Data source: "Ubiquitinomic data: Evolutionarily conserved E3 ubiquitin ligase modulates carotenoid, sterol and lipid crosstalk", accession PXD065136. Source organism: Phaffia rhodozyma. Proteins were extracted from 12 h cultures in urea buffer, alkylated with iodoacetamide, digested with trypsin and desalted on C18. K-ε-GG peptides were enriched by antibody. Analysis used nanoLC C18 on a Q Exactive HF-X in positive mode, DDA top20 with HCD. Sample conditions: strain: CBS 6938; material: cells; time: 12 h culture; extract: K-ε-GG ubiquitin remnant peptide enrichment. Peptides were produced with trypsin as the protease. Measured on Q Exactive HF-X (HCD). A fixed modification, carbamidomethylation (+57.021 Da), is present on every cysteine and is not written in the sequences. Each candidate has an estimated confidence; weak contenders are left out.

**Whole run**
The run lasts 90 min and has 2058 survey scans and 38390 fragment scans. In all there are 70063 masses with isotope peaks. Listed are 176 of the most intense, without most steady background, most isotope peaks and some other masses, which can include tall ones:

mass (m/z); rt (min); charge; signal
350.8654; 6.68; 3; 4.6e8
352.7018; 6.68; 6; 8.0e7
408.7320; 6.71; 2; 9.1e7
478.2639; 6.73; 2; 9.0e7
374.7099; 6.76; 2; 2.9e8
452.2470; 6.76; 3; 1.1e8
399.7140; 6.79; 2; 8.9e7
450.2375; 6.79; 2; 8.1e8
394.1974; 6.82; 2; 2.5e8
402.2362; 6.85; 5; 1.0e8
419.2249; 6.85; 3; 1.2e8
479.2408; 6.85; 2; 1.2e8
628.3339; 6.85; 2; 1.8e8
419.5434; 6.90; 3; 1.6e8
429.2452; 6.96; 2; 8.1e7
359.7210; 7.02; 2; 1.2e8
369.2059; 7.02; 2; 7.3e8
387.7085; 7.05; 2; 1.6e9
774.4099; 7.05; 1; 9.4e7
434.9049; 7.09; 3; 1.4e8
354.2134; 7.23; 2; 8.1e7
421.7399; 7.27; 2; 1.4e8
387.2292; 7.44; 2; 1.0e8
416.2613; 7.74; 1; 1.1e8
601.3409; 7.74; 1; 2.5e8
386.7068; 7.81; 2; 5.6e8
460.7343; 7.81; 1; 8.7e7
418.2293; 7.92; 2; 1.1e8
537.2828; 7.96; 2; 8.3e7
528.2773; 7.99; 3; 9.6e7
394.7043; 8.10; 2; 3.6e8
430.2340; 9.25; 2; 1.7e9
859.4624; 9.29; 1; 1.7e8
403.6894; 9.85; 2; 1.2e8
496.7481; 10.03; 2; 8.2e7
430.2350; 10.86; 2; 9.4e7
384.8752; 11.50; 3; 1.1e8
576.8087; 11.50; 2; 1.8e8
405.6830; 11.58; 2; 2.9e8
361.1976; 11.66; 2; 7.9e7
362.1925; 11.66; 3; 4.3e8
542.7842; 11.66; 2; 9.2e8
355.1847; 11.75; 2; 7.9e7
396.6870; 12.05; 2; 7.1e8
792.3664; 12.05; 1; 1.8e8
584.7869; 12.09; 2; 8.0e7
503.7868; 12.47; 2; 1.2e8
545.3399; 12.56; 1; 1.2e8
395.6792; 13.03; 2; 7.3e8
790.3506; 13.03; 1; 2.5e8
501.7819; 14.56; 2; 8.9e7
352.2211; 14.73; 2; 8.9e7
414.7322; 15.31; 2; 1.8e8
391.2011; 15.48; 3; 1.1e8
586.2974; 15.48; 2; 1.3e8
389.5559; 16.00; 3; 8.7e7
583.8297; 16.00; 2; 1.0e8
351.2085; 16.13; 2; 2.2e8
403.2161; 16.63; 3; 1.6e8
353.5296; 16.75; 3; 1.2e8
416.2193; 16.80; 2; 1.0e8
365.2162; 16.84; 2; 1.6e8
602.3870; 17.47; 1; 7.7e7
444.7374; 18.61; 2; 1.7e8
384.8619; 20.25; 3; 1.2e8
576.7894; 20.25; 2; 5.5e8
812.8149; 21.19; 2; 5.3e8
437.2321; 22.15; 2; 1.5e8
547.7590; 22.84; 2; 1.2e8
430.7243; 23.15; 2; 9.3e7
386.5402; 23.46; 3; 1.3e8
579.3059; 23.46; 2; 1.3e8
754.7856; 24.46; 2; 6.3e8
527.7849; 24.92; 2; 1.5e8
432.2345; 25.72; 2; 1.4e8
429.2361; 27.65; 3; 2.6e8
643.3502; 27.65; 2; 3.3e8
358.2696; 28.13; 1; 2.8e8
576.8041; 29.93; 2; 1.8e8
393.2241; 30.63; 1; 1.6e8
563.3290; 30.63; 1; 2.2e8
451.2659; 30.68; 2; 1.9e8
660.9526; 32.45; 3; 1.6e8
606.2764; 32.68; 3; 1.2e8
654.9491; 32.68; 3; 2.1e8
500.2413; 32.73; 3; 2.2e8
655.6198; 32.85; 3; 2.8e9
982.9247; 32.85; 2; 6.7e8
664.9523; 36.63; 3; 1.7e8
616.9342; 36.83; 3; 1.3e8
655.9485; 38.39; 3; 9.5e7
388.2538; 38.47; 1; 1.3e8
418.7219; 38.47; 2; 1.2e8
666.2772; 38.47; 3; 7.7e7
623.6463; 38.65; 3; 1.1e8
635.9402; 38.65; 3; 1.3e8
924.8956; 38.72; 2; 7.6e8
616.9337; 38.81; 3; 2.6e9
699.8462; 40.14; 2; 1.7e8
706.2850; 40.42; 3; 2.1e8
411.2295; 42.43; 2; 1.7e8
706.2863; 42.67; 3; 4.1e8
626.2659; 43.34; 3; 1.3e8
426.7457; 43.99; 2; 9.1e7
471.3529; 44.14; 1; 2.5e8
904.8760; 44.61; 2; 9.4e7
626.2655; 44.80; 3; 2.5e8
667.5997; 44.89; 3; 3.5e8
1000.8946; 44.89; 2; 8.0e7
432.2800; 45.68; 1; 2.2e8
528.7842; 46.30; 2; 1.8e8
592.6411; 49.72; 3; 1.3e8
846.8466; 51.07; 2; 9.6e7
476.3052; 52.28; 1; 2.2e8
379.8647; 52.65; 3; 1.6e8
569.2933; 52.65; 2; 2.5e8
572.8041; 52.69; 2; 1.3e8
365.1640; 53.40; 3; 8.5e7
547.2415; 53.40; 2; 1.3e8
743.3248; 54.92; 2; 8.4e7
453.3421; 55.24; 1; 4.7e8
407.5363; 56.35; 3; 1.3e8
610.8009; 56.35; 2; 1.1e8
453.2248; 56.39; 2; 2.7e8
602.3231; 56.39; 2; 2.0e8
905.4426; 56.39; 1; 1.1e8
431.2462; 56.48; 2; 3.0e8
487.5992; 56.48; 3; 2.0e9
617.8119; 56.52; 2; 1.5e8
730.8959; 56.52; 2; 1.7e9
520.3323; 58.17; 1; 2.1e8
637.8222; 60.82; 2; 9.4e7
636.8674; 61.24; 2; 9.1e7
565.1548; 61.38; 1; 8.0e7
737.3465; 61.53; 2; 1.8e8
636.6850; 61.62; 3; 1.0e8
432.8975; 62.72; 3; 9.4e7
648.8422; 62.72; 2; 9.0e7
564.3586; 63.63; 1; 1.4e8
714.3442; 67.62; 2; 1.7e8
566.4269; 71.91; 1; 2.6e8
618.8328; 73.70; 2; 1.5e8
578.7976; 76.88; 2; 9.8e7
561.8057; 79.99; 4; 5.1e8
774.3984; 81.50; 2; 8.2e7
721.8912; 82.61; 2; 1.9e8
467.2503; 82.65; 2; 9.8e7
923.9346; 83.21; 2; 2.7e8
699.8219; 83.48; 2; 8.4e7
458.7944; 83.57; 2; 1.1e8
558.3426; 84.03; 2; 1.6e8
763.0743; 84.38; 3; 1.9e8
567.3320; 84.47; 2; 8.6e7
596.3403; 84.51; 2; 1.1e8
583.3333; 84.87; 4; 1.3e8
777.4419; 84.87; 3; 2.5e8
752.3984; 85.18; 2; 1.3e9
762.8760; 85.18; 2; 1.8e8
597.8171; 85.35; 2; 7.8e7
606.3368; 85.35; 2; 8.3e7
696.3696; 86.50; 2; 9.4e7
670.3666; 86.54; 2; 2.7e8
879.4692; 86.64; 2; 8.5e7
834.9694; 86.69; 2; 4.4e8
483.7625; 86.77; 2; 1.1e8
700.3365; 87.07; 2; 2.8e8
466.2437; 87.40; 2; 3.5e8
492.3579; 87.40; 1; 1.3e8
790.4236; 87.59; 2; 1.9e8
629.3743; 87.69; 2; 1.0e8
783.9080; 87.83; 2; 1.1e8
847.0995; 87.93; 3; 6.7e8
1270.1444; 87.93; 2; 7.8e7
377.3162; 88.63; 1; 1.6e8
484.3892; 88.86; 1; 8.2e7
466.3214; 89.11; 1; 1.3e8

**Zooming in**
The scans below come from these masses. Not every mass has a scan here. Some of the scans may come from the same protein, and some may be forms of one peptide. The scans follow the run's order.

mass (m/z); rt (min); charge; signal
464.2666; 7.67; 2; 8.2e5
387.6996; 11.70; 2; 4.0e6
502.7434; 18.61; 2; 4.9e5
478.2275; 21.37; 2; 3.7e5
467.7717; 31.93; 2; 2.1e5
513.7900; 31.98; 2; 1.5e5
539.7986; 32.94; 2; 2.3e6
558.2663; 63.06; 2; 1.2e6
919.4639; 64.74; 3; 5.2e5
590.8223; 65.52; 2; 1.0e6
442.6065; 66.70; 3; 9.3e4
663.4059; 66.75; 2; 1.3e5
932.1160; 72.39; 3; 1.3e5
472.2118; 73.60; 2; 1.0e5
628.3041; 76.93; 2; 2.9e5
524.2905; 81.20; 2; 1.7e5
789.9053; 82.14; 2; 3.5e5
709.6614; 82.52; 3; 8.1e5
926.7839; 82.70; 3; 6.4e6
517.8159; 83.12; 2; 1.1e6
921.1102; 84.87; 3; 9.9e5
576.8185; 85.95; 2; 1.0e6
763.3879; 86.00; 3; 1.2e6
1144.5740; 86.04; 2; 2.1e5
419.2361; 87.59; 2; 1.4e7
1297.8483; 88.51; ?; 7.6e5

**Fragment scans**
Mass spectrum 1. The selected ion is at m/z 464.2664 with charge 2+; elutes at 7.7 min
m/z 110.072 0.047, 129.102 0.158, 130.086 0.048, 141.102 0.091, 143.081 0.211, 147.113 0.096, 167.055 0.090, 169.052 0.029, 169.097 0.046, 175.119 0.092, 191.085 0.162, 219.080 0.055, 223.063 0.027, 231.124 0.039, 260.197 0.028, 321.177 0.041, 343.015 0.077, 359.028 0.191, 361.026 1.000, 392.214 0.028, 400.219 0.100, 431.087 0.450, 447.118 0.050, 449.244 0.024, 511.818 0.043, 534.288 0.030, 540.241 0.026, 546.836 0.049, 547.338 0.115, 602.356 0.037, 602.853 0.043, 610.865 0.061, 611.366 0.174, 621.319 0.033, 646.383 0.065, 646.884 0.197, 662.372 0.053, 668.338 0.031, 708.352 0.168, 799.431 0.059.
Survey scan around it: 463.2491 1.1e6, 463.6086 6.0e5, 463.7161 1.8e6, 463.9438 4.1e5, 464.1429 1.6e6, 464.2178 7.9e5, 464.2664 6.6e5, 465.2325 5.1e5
Putative IDs:
1. KHDSSILK (high)
Ion assignments: {"110.072": "imm(H)", "129.102": "y1-18", "130.086": "y1-17", "147.113": "y1", "260.197": "y2", "400.219": "y7^2", "662.372": "y6", "668.338": "b6", "799.431": "y7"}
Probably mixed in: SMSSAAASSK (2+, m/z 463.72): b2 219.080, y3 321.177, y4 392.214, y6 534.288, y7 621.319, y8 708.352

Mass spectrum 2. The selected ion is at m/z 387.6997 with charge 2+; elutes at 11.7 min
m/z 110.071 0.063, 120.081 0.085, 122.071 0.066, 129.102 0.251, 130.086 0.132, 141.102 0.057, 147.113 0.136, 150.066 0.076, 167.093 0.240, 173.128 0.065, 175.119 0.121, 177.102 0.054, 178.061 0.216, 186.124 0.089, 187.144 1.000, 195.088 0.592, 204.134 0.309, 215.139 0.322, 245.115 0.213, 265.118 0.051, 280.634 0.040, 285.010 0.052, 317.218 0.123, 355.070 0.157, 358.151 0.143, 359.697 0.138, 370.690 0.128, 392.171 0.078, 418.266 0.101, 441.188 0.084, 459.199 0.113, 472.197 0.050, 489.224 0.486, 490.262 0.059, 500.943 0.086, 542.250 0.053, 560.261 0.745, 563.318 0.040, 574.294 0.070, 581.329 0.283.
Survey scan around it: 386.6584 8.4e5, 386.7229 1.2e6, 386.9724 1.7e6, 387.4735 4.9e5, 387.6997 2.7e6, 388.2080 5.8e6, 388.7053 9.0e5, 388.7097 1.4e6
Putative IDs:
1. TIAPGCR (very high)
Ion assignments: {"175.119": "y1", "187.144": "a2", "215.139": "b2", "245.115": "y4^2", "280.634": "y5^2", "392.171": "y3", "472.197": "y4-17", "489.224": "y4", "560.261": "y5"}
Probably mixed in: GHYTIGK (2+, m/z 388.21): y1 147.113, b2 195.088, y2 204.134, y3 317.218, b3 358.151, y4 418.266, b4 459.199, y5 581.329

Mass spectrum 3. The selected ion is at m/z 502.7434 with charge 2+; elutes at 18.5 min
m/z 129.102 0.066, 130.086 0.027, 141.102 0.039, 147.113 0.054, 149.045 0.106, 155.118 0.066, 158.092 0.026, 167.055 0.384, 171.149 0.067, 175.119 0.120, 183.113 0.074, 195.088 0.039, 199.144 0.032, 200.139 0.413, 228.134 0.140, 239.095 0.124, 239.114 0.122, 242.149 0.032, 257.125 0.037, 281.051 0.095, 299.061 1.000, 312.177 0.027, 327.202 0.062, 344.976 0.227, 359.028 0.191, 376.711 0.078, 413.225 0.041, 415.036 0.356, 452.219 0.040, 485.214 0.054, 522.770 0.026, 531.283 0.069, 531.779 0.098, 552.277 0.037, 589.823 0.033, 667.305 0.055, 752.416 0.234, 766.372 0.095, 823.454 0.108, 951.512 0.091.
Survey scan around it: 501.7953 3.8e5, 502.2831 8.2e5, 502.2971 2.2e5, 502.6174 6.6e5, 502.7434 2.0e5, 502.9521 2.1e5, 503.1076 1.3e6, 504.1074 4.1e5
Putative IDs:
1. THVDVYDR (high)
Ion assignments: {"158.092": "y1-17", "175.119": "y1", "239.114": "b2", "452.219": "y7^2", "552.277": "b5", "667.305": "y5", "766.372": "y6"}

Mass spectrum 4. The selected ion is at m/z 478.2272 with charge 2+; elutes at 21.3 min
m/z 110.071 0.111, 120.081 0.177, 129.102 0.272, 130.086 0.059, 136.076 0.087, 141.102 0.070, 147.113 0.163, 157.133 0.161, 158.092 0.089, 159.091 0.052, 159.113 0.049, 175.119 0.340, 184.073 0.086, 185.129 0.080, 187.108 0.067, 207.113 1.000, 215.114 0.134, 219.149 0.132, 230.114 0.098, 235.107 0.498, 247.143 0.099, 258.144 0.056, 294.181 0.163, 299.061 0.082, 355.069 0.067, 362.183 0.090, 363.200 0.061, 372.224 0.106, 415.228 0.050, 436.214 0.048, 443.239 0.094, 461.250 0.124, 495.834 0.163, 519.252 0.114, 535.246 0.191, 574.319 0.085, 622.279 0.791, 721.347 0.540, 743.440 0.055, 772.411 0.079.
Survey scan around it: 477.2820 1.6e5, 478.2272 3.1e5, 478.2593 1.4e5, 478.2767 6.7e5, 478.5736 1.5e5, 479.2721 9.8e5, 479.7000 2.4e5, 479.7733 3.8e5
Putative IDs:
1. SFVSSSADR (very high)
Ion assignments: {"120.081": "imm(F)", "158.092": "y1-17", "159.113": "internal VS-28", "175.119": "y1", "187.108": "internal VS", "207.113": "a2", "219.149": "internal FV-28", "235.107": "b2", "247.143": "internal FV", "535.246": "y5", "622.279": "y6", "721.347": "y7"}

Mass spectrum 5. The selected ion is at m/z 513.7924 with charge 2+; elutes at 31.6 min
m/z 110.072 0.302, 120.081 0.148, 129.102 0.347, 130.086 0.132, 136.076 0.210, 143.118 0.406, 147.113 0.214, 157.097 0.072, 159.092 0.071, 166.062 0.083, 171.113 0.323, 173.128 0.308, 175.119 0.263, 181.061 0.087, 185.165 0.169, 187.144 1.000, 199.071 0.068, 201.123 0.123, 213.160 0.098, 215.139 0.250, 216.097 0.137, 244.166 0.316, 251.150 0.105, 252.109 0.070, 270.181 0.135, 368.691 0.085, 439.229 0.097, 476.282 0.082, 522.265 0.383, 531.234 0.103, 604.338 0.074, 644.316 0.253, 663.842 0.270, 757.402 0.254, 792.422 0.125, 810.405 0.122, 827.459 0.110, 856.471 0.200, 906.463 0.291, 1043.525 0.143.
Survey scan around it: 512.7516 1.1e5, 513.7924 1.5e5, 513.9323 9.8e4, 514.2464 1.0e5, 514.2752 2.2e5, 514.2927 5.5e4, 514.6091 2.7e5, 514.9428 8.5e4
Putative IDs:
1. AVVLLCSHK (very high)
Ion assignments: {"110.072": "imm(H)", "129.102": "y1-18", "130.086": "y1-17", "143.118": "a2", "147.113": "y1", "171.113": "b2", "270.181": "b3", "531.234": "y4", "644.316": "y5", "757.402": "y6", "856.471": "y7"}
Probably mixed in: TLSPVHNSTQSLTR (3+, m/z 514.27): y1 175.119, b2 215.139, y4 476.282, y5 604.338, y7 792.422, y8 906.463, y9 1043.525

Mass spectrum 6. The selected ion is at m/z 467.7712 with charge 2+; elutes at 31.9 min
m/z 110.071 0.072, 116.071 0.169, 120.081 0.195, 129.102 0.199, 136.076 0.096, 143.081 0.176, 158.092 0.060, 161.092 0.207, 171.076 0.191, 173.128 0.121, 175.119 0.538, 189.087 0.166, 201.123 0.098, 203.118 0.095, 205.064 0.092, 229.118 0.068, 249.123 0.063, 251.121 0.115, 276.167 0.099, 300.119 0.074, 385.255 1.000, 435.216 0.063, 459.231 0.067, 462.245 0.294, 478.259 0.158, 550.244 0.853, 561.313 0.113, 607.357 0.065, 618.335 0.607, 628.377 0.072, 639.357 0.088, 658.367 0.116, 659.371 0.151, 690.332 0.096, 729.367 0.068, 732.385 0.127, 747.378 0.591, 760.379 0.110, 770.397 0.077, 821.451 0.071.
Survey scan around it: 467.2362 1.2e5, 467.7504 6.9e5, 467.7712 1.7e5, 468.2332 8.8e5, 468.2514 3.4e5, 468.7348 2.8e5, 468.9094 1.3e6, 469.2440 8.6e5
Putative IDs:
1. IDVFK[GG]AK (low)
Ion assignments: {"120.081": "imm(F)", "129.102": "y1-18", "201.123": "a2", "229.118": "b2", "607.357": "y4", "821.451": "y6"}
Probably mixed in: STEGVWTR (2+, m/z 468.23): y1 175.119, b2 189.087, y2 276.167, y3 462.245, y4 561.313, y5 618.335, y6 747.378

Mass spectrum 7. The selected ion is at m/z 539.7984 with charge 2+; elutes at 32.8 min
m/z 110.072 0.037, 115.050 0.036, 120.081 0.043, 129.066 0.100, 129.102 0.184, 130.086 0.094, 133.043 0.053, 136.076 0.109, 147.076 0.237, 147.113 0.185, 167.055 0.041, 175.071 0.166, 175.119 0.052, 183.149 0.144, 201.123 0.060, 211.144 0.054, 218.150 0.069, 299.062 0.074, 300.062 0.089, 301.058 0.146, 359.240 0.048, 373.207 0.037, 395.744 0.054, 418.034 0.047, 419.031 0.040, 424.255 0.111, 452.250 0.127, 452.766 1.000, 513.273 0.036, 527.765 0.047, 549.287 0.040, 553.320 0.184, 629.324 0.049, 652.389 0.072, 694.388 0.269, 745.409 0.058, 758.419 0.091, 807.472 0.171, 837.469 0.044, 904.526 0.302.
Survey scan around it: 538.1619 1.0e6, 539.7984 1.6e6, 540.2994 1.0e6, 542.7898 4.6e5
Putative IDs:
1. SSPLK[GG]SFAK (very high)
Ion assignments: {"120.081": "imm(F)", "129.102": "y1-18", "130.086": "y1-17", "147.076": "a2", "147.113": "y1", "175.071": "b2", "183.149": "internal PL-28", "201.123": "y2-17", "211.144": "internal PL", "218.150": "y2", "452.250": "y4", "452.766": "y7^2", "694.388": "y5", "758.419": "internal PLK[GG]SFA", "807.472": "y6", "904.526": "y7"}

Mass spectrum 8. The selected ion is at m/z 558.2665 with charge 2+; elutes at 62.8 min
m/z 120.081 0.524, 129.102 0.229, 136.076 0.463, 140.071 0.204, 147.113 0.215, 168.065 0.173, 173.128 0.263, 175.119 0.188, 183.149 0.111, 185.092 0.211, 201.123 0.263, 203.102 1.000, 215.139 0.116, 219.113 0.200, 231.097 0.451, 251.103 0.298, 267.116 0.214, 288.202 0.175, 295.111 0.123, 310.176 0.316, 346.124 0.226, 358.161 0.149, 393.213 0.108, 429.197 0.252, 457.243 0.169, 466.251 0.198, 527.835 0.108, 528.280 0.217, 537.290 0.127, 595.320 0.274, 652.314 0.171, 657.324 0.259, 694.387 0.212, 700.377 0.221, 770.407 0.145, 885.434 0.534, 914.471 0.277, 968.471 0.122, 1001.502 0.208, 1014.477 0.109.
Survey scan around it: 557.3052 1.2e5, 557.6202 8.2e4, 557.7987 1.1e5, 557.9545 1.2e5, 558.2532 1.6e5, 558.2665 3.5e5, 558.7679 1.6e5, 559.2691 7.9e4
Putative IDs:
1. TEDIEAFYK (very high)
Ion assignments: {"120.081": "imm(F)", "129.102": "y1-18", "136.076": "imm(Y)", "147.113": "y1", "203.102": "a2", "219.113": "internal AF", "231.097": "b2", "310.176": "y2", "346.124": "b3", "358.161": "internal EDI", "429.197": "internal DIEA", "457.243": "y3", "528.280": "y4", "657.324": "y5", "770.407": "y6", "885.434": "y7", "1014.477": "y8"}

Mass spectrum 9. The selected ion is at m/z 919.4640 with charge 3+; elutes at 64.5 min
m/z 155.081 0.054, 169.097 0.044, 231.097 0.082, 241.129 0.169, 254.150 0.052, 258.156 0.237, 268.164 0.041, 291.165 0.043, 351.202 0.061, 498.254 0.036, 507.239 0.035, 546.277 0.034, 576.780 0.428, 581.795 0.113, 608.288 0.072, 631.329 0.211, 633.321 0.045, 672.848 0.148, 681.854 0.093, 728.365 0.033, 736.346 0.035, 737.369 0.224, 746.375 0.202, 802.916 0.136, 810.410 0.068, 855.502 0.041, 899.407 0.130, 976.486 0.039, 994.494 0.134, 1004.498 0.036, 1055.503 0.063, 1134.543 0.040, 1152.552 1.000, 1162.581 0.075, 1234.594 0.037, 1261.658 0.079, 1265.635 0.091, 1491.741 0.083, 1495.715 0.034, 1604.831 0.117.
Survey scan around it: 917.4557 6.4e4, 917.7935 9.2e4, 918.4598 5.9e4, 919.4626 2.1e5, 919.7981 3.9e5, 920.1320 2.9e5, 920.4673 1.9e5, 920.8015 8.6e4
Putative IDs:
1. TRPPPSSSPSPAVTEIPGVYQTSESGK (very high)
Ion assignments: {"155.081": "internal PG", "169.097": "internal PA", "231.097": "internal TE", "241.129": "b2-17", "254.150": "internal PGV", "258.156": "b2", "268.164": "internal PAV", "291.165": "y3", "498.254": "internal PAVTE", "507.239": "y5", "546.277": "b11^2", "576.780": "y11^2", "581.795": "b12^2", "608.288": "y6", "631.329": "b13^2", "633.321": "y12^2", "672.848": "b14-18^2", "681.854": "b14^2", "736.346": "y7", "737.369": "b15-18^2", "746.375": "b15^2", "802.916": "b16^2", "810.410": "b8", "899.407": "y8", "976.486": "b10-18", "994.494": "b10", "1055.503": "y10", "1134.543": "y11-18", "1152.552": "y11", "1162.581": "b12", "1261.658": "b13", "1265.635": "y12", "1491.741": "b15", "1495.715": "y14", "1604.831": "b16"}

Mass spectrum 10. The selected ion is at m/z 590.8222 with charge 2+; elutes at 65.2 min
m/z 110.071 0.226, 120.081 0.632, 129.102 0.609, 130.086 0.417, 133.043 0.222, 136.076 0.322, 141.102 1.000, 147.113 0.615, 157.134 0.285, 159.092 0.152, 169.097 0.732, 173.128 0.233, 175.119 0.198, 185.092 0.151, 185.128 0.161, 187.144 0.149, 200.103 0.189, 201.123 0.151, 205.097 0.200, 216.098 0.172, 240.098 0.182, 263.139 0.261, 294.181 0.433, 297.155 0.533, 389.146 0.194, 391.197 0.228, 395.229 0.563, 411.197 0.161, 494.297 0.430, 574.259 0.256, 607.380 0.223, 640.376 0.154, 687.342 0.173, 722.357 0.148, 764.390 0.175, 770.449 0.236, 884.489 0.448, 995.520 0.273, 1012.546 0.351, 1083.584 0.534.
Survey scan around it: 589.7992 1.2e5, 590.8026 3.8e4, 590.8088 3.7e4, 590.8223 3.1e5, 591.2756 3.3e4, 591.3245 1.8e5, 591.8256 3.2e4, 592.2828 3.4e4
Putative IDs:
1. PAQNYIVTFK (very high)
Ion assignments: {"120.081": "imm(F)", "129.102": "y1-18", "130.086": "y1-17", "136.076": "imm(Y)", "141.102": "a2", "147.113": "y1", "169.097": "b2", "173.128": "internal VT-28", "200.103": "internal AQ", "201.123": "internal VT", "294.181": "y2", "297.155": "b3", "391.197": "internal NYI", "395.229": "y3", "411.197": "b4", "494.297": "y4", "574.259": "b5", "607.380": "y5", "687.342": "b6", "770.449": "y6", "884.489": "y7", "995.520": "y8-17", "1012.546": "y8", "1083.584": "y9"}

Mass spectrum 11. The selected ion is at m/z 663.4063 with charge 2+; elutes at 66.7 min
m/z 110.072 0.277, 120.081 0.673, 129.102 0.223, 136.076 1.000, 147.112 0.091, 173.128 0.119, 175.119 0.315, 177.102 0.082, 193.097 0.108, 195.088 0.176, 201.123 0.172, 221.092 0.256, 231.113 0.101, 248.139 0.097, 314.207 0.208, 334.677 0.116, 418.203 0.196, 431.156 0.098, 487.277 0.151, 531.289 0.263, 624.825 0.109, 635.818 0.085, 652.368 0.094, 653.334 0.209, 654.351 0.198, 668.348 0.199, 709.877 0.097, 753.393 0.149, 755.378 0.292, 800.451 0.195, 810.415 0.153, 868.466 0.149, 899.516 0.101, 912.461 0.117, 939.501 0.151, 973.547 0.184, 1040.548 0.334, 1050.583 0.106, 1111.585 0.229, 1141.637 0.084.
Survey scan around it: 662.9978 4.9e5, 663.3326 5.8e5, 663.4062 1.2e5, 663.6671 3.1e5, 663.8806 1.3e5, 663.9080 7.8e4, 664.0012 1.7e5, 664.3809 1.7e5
Putative IDs:
1. SLLIVPDKEALK (high)
Ion assignments: {"129.102": "y1-18", "147.112": "y1", "173.128": "a2", "201.123": "b2", "314.207": "b3", "800.451": "y7", "899.516": "y8"}
Probably mixed in: YGFNSLGHATALSHIQDR (3+, m/z 663.00): y1 175.119, b2 221.092, y3 418.203, y4 531.289, y5 668.348, y6 755.378, y7 868.466, y8 939.501, y9 1040.548, y10 1111.585

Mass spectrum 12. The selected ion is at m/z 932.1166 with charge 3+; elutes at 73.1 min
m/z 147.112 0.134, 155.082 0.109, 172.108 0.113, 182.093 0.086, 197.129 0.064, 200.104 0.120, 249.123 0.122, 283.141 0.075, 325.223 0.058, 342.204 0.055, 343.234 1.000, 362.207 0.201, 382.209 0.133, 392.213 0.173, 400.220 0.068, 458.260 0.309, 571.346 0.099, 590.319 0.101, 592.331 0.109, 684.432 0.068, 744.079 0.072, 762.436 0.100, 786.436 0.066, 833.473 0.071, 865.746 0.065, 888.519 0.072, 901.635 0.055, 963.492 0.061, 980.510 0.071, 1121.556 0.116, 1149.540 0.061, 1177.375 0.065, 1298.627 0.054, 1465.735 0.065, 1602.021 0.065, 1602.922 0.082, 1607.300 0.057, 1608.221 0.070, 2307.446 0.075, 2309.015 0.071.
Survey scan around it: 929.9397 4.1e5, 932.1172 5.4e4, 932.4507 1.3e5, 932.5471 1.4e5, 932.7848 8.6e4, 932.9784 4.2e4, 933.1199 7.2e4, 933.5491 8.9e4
Putative IDs:
1. QAPSITSTGDNAWNEK[GG]M[Oxidation]AGLSIGSTK (high)
Ion assignments: {"147.112": "y1", "172.108": "a2", "182.093": "b2-18", "200.104": "b2", "392.213": "y4", "592.331": "y6", "762.436": "y8", "833.473": "y9", "865.746": "y24^3", "980.510": "y10", "1149.540": "y21^2", "1465.735": "y13"}

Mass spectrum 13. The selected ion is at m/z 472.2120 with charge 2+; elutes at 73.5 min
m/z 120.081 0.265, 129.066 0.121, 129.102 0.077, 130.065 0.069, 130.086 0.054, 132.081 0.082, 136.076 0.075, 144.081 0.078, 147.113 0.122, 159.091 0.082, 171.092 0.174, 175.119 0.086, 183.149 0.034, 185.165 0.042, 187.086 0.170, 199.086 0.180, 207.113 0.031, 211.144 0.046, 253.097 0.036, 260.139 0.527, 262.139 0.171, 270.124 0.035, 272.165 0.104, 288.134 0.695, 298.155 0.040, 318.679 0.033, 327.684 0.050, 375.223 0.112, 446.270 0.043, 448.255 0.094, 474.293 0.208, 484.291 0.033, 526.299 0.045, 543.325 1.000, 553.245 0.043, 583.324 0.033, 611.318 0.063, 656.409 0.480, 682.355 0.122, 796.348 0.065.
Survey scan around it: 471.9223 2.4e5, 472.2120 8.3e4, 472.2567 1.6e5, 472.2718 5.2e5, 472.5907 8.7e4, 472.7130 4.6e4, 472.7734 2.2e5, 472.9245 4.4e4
Putative IDs:
1. FGWMMGSK (high)
Ion assignments: {"120.081": "imm(F)", "129.102": "y1-18", "130.086": "y1-17", "147.113": "y1", "159.091": "imm(W)", "187.086": "b2-18", "553.245": "y5", "796.348": "y7"}

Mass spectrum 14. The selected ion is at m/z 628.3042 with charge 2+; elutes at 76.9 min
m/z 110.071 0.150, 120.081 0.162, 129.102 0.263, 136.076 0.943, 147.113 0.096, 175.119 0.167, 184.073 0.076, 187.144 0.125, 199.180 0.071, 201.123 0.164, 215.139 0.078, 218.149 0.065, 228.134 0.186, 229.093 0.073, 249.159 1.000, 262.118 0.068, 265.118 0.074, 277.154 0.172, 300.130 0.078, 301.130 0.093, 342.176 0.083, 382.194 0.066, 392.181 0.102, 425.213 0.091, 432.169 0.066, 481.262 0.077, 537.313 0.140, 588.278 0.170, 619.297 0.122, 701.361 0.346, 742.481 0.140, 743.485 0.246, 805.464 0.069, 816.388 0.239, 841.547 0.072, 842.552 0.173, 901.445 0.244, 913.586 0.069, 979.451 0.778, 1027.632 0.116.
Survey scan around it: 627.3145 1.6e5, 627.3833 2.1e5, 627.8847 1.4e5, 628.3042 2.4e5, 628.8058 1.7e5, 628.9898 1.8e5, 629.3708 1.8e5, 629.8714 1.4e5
Putative IDs:
1. YIYDLYYSR (very high)
Ion assignments: {"136.076": "imm(Y)", "175.119": "y1", "249.159": "a2", "277.154": "b2", "342.176": "y5-18^2", "392.181": "internal IYD", "425.213": "y3", "588.278": "y4", "619.297": "p-18^2", "701.361": "y5", "816.388": "y6", "979.451": "y7"}

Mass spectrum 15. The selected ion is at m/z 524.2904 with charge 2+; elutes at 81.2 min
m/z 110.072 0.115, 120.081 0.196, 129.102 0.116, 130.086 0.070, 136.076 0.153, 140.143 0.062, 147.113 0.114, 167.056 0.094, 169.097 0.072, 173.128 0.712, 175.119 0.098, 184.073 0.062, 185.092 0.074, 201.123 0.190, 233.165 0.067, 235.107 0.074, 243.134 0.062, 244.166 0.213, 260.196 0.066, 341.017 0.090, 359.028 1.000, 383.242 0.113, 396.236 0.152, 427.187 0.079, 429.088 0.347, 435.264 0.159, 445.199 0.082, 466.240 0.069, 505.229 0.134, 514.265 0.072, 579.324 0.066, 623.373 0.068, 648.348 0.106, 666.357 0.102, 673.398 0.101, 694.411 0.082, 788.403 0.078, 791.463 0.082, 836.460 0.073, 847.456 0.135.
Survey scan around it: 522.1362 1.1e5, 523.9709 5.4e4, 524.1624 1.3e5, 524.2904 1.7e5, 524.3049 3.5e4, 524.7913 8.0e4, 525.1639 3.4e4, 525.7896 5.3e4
Putative IDs:
1. SLDFIEVPK (high)
Ion assignments: {"120.081": "imm(F)", "129.102": "y1-18", "130.086": "y1-17", "147.113": "y1", "173.128": "a2", "201.123": "b2", "244.166": "y2", "505.229": "internal DFIE", "847.456": "y7"}
Probably mixed in: SLQHLSIPAYTVLK (3+, m/z 523.97): y2 260.196, b4 466.240, b5 579.324, y5 623.373, b6 666.357, y6 694.411, y7 791.463

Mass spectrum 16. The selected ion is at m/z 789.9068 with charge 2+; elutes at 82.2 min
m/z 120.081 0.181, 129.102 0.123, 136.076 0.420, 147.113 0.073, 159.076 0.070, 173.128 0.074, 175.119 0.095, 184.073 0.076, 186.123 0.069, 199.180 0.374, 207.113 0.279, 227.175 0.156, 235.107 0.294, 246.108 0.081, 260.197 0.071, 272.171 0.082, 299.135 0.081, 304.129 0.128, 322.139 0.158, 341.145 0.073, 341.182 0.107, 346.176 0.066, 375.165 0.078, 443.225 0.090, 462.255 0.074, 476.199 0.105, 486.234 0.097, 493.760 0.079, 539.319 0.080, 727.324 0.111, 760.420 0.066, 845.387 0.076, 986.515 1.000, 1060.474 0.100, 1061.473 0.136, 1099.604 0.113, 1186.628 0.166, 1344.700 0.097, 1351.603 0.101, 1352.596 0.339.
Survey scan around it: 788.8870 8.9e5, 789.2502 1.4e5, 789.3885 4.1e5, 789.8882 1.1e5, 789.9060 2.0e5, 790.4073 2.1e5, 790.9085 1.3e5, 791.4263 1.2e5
Putative IDs:
1. YASASLPENLASDLK (very high)
Ion assignments: {"129.102": "y1-18", "136.076": "imm(Y)", "147.113": "y1", "159.076": "internal AS", "207.113": "a2", "235.107": "b2", "246.108": "internal SAS", "260.197": "y2", "304.129": "b3-18", "322.139": "b3", "341.145": "internal PEN", "375.165": "b4-18", "462.255": "y4", "493.760": "y9^2", "760.420": "y7", "986.515": "y9", "1099.604": "y10", "1186.628": "y11", "1344.700": "y13"}

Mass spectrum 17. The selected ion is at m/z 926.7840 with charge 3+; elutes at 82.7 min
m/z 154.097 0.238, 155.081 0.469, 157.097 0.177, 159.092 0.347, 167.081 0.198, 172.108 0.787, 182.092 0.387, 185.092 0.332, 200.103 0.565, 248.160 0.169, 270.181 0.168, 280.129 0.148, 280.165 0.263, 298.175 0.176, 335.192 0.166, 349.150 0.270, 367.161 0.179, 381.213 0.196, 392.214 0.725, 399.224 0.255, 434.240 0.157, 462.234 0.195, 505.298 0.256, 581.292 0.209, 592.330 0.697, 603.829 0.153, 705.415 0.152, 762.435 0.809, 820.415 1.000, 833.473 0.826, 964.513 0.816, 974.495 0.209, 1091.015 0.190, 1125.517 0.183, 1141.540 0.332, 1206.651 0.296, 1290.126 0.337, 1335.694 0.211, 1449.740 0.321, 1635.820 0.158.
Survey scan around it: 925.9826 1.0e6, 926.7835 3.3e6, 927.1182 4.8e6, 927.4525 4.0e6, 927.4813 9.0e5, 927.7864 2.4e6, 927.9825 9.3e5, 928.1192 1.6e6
Relative to scan 12, this peptide measures about 16.00 Da lighter. Shared peaks include that scan's b2, y4, y6, y8 and y9. Shifted by that mass, divided by the ion's charge: that scan's y10 to 964.513, y13 to 1449.740, y21^2 to 1141.540.
Putative IDs:
1. QAPSITSTGDNAWNEK[GG]MAGLSIGSTK (very high)
Ion assignments: {"157.097": "internal PS-28", "167.081": "internal PS-18", "172.108": "a2", "182.092": "b2-18", "185.092": "internal PS", "200.103": "b2", "248.160": "y2", "280.129": "b3-17", "280.165": "internal PSI-18", "298.175": "internal PSI", "335.192": "y3", "367.161": "b4-17", "392.214": "y4", "399.224": "internal PSIT", "505.298": "y5", "581.292": "b6-17", "592.330": "y6", "603.829": "y11^2", "705.415": "y7", "762.435": "y8", "833.473": "y9", "964.513": "y10", "1091.015": "y20^2", "1125.517": "b12-18", "1141.540": "y21^2", "1206.651": "y11", "1290.126": "y24^2", "1335.694": "y12", "1449.740": "y13", "1635.820": "y14"}

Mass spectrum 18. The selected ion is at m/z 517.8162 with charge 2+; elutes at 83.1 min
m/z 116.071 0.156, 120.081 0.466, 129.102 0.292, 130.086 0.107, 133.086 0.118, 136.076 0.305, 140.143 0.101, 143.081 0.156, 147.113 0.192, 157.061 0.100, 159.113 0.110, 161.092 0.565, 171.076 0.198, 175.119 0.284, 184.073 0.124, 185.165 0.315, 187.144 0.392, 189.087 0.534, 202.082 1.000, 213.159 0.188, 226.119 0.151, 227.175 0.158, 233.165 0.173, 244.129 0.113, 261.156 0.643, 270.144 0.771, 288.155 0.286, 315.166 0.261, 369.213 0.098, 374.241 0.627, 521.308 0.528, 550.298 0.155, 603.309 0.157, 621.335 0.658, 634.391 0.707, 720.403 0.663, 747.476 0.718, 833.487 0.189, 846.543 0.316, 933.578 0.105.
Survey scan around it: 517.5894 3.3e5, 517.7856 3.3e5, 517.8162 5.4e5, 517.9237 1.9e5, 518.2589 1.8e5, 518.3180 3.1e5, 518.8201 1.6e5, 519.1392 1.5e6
Putative IDs:
1. TSVILFLNK (very high)
Ion assignments: {"120.081": "imm(F)", "129.102": "y1-18", "130.086": "y1-17", "147.113": "y1", "161.092": "a2", "171.076": "b2-18", "185.165": "internal VI-28", "189.087": "b2", "213.159": "internal VI", "227.175": "internal IL", "244.129": "y2-17", "261.156": "y2", "270.144": "b3-18", "288.155": "b3", "374.241": "y3", "521.308": "y4", "634.391": "y5", "747.476": "y6", "846.543": "y7", "933.578": "y8"}

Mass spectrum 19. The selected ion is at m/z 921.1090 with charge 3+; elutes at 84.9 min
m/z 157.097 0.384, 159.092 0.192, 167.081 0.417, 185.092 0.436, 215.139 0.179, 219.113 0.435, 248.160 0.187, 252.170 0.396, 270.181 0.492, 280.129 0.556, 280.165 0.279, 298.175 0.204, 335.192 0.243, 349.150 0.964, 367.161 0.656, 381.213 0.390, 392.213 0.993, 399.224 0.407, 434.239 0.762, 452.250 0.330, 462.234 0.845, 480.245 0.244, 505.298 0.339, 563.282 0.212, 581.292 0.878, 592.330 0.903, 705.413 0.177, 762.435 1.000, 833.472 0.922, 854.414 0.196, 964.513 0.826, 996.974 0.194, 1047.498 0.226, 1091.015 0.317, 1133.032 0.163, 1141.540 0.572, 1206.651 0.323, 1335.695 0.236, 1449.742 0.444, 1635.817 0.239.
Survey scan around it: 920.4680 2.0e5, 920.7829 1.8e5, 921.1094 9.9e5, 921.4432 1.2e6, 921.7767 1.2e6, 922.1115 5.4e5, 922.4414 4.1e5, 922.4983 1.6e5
Relative to scan 17, the neutral mass is about 17.02 Da lighter. Recurring here: scan 17's y9, y10, y11, y12, y13, y14, y20^2 and y21^2.
Putative IDs:
1. [Gln->pyro-Glu]-QAPSITSTGDNAWNEK[GG]MAGLSIGSTK (very high)
Ion assignments: {"157.097": "internal PS-28", "167.081": "internal PS-18", "185.092": "internal PS", "215.139": "internal IT", "248.160": "y2", "280.129": "b3", "280.165": "internal PSI-18", "298.175": "internal PSI", "335.192": "y3", "349.150": "b4-18", "367.161": "b4", "392.213": "y4", "399.224": "internal PSIT", "452.250": "a5", "462.234": "b5-18", "480.245": "b5", "505.298": "y5", "563.282": "b6-18", "581.292": "b6", "592.330": "y6", "705.413": "y7", "762.435": "y8", "833.472": "y9", "964.513": "y10", "996.974": "y18^2", "1047.498": "y19^2", "1091.015": "y20^2", "1133.032": "y21-17^2", "1141.540": "y21^2", "1206.651": "y11", "1335.695": "y12", "1449.742": "y13", "1635.817": "y14"}

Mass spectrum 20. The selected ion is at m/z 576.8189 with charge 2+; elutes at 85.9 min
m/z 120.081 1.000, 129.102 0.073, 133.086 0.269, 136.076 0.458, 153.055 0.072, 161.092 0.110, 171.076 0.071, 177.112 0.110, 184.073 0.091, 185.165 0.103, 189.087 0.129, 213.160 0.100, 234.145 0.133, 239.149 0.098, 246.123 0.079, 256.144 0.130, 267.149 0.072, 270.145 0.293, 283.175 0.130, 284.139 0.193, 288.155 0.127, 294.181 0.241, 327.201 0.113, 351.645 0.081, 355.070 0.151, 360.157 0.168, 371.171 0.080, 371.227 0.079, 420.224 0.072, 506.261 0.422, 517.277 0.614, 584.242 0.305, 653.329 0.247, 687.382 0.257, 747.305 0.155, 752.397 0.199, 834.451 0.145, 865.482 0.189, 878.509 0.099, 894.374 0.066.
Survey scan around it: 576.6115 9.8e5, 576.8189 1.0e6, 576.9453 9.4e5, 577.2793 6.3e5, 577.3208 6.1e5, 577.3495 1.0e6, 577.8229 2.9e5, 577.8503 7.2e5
Putative IDs:
1. TSVLVFPDFK (very high)
Ion assignments: {"120.081": "imm(F)", "129.102": "y1-18", "161.092": "a2", "171.076": "b2-18", "185.165": "internal VL-28", "189.087": "b2", "213.160": "internal VL", "270.145": "b3-18", "288.155": "b3", "294.181": "y2", "360.157": "internal FPD", "506.261": "y4", "653.329": "y5", "752.397": "y6", "865.482": "y7"}

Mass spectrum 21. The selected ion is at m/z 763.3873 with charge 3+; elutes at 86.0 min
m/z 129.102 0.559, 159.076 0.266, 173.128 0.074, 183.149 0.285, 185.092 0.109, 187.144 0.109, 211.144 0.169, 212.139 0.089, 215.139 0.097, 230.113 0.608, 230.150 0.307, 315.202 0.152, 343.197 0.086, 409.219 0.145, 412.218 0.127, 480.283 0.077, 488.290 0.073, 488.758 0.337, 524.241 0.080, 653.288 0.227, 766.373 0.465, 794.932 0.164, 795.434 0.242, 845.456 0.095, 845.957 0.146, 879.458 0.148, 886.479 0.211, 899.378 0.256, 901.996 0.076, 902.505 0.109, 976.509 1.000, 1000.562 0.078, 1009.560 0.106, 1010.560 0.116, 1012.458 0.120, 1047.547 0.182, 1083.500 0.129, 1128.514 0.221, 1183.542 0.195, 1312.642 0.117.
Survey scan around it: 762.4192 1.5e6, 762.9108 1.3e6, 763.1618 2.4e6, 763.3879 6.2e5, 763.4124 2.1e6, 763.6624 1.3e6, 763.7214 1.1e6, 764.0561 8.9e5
Putative IDs:
1. TKPPPEGYEEIAPILEDYAR (high)
Ion assignments: {"183.149": "internal PI-28", "211.144": "internal PI", "212.139": "b2-18", "230.150": "b2", "409.219": "y3", "488.758": "y8^2", "524.241": "y4", "653.288": "y5", "766.373": "y6", "879.458": "y7", "976.509": "y8", "1047.547": "y9", "1128.514": "b10", "1312.642": "b12"}
Probably mixed in: TGAISISPSSMTLLTPNLHQLPTAHYGLK (4+, m/z 762.91): b2 159.076, b3 230.113, b4 343.197, y4 480.283, y8 886.479

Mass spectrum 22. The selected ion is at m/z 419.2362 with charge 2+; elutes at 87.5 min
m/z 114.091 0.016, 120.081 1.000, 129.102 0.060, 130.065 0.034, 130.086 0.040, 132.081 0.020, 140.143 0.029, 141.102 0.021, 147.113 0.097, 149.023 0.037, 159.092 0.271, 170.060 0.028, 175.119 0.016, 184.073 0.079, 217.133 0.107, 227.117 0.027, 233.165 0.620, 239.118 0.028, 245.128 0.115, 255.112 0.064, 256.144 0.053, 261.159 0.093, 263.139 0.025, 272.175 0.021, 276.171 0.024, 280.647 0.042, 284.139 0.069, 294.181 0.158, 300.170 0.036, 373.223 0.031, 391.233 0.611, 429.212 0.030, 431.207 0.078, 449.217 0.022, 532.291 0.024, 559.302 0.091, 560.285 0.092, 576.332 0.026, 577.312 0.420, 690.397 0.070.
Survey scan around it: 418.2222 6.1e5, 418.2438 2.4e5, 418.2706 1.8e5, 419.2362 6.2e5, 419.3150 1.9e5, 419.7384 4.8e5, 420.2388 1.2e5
Putative IDs:
1. FIFGTPR (moderate)
Ion assignments: {"120.081": "imm(F)", "175.119": "y1", "233.165": "a2", "261.159": "b2", "272.175": "y2", "280.647": "y5-17^2", "373.223": "y3", "559.302": "y5-18", "560.285": "y5-17", "577.312": "y5", "690.397": "y6"}

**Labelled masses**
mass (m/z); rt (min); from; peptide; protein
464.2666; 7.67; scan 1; KHDSSILK; Proteinase inhibitor, propeptide (A0A0F7SIV6)
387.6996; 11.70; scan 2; TIAPGCR; Aromatic amino acid aminotransferase and related proteins (A0A0F7SMC3)
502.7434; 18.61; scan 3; THVDVYDR; Uncharacterized protein (A0A0F7SI29)
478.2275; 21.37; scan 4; SFVSSSADR; Thioredoxin-like fold (A0A0F7SG03)
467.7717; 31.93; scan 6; IDVFK[GG]AK (uncertain); G-protein alpha-subunit (A0A0F7SWB8), if the peptide is right
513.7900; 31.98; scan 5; AVVLLCSHK; Thioredoxin-like fold (A0A0F7SG03)
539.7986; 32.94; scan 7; SSPLK[GG]SFAK; Aromatic amino acid aminotransferase and related proteins (A0A0F7SMC3)
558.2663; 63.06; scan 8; TEDIEAFYK; Proteinase inhibitor, propeptide (A0A0F7SIV6)
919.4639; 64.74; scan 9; TRPPPSSSPSPAVTEIPGVYQTSESGK; Thioredoxin-like fold (A0A0F7SG03)
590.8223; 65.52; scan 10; PAQNYIVTFK; Proteinase inhibitor, propeptide (A0A0F7SIV6)
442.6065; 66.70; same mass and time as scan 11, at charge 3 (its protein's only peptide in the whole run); SLLIVPDKEALK; RNA helicase (A0A0F7SEY7) (rests on one peptide)
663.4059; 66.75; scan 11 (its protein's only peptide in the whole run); SLLIVPDKEALK; RNA helicase (A0A0F7SEY7) (rests on one peptide)
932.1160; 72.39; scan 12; QAPSITSTGDNAWNEK[GG]M[Oxidation]AGLSIGSTK; Aromatic amino acid aminotransferase and related proteins (A0A0F7SMC3)
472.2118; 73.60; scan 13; FGWMMGSK; Uncharacterized protein (A0A0F7SI29)
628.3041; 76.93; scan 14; YIYDLYYSR; G10 protein (A0A0F7SHT3)
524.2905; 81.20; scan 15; SLDFIEVPK; Aromatic amino acid aminotransferase and related proteins (A0A0F7SMC3)
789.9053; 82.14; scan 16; YASASLPENLASDLK; Proteinase inhibitor, propeptide (A0A0F7SIV6)
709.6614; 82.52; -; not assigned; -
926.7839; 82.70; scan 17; QAPSITSTGDNAWNEK[GG]MAGLSIGSTK; Aromatic amino acid aminotransferase and related proteins (A0A0F7SMC3)
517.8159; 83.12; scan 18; TSVILFLNK; G-protein alpha-subunit (A0A0F7SWB8)
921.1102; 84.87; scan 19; [Gln->pyro-Glu]-QAPSITSTGDNAWNEK[GG]MAGLSIGSTK; Aromatic amino acid aminotransferase and related proteins (A0A0F7SMC3)
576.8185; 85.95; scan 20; TSVLVFPDFK; Thioredoxin-like fold (A0A0F7SG03)
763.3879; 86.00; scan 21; TKPPPEGYEEIAPILEDYAR; G10 protein (A0A0F7SHT3)
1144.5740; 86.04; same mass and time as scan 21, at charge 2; TKPPPEGYEEIAPILEDYAR; G10 protein (A0A0F7SHT3)
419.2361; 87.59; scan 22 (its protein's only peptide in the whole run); FIFGTPR (uncertain); Hexosyltransferase (A0A0F7SNJ7), if the peptide is right (rests on one peptide)
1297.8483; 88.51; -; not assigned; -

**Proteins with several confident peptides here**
- Scans 1, 8, 10 and 16: 4 peptides of Proteinase inhibitor, propeptide (A0A0F7SIV6, Phaffia rhodozyma). These scans cover residues 2-11, 16-24 and 37-59 of its 81 residues.
- Scans 2, 7, 12, 15, 17 and 19: 4 peptides of Aromatic amino acid aminotransferase and related proteins (A0A0F7SMC3, Phaffia rhodozyma). These scans cover residues 34-42, 98-106, 329-335 and 438-463 of its 596 residues.
- Scans 3 and 13: 2 peptides of Uncharacterized protein (A0A0F7SI29, Phaffia rhodozyma). These scans cover residues 238-245 and 368-375 of its 414 residues.
- Scans 4, 5, 9 and 20: 4 peptides of Thioredoxin-like fold (A0A0F7SG03, Phaffia rhodozyma). These scans cover residues 7-15, 128-154, 177-186 and 235-243 of its 393 residues.
- Scans 14 and 21: 2 peptides of G10 protein (A0A0F7SHT3, Phaffia rhodozyma). These scans cover residues 21-40 and 72-80 of its 160 residues.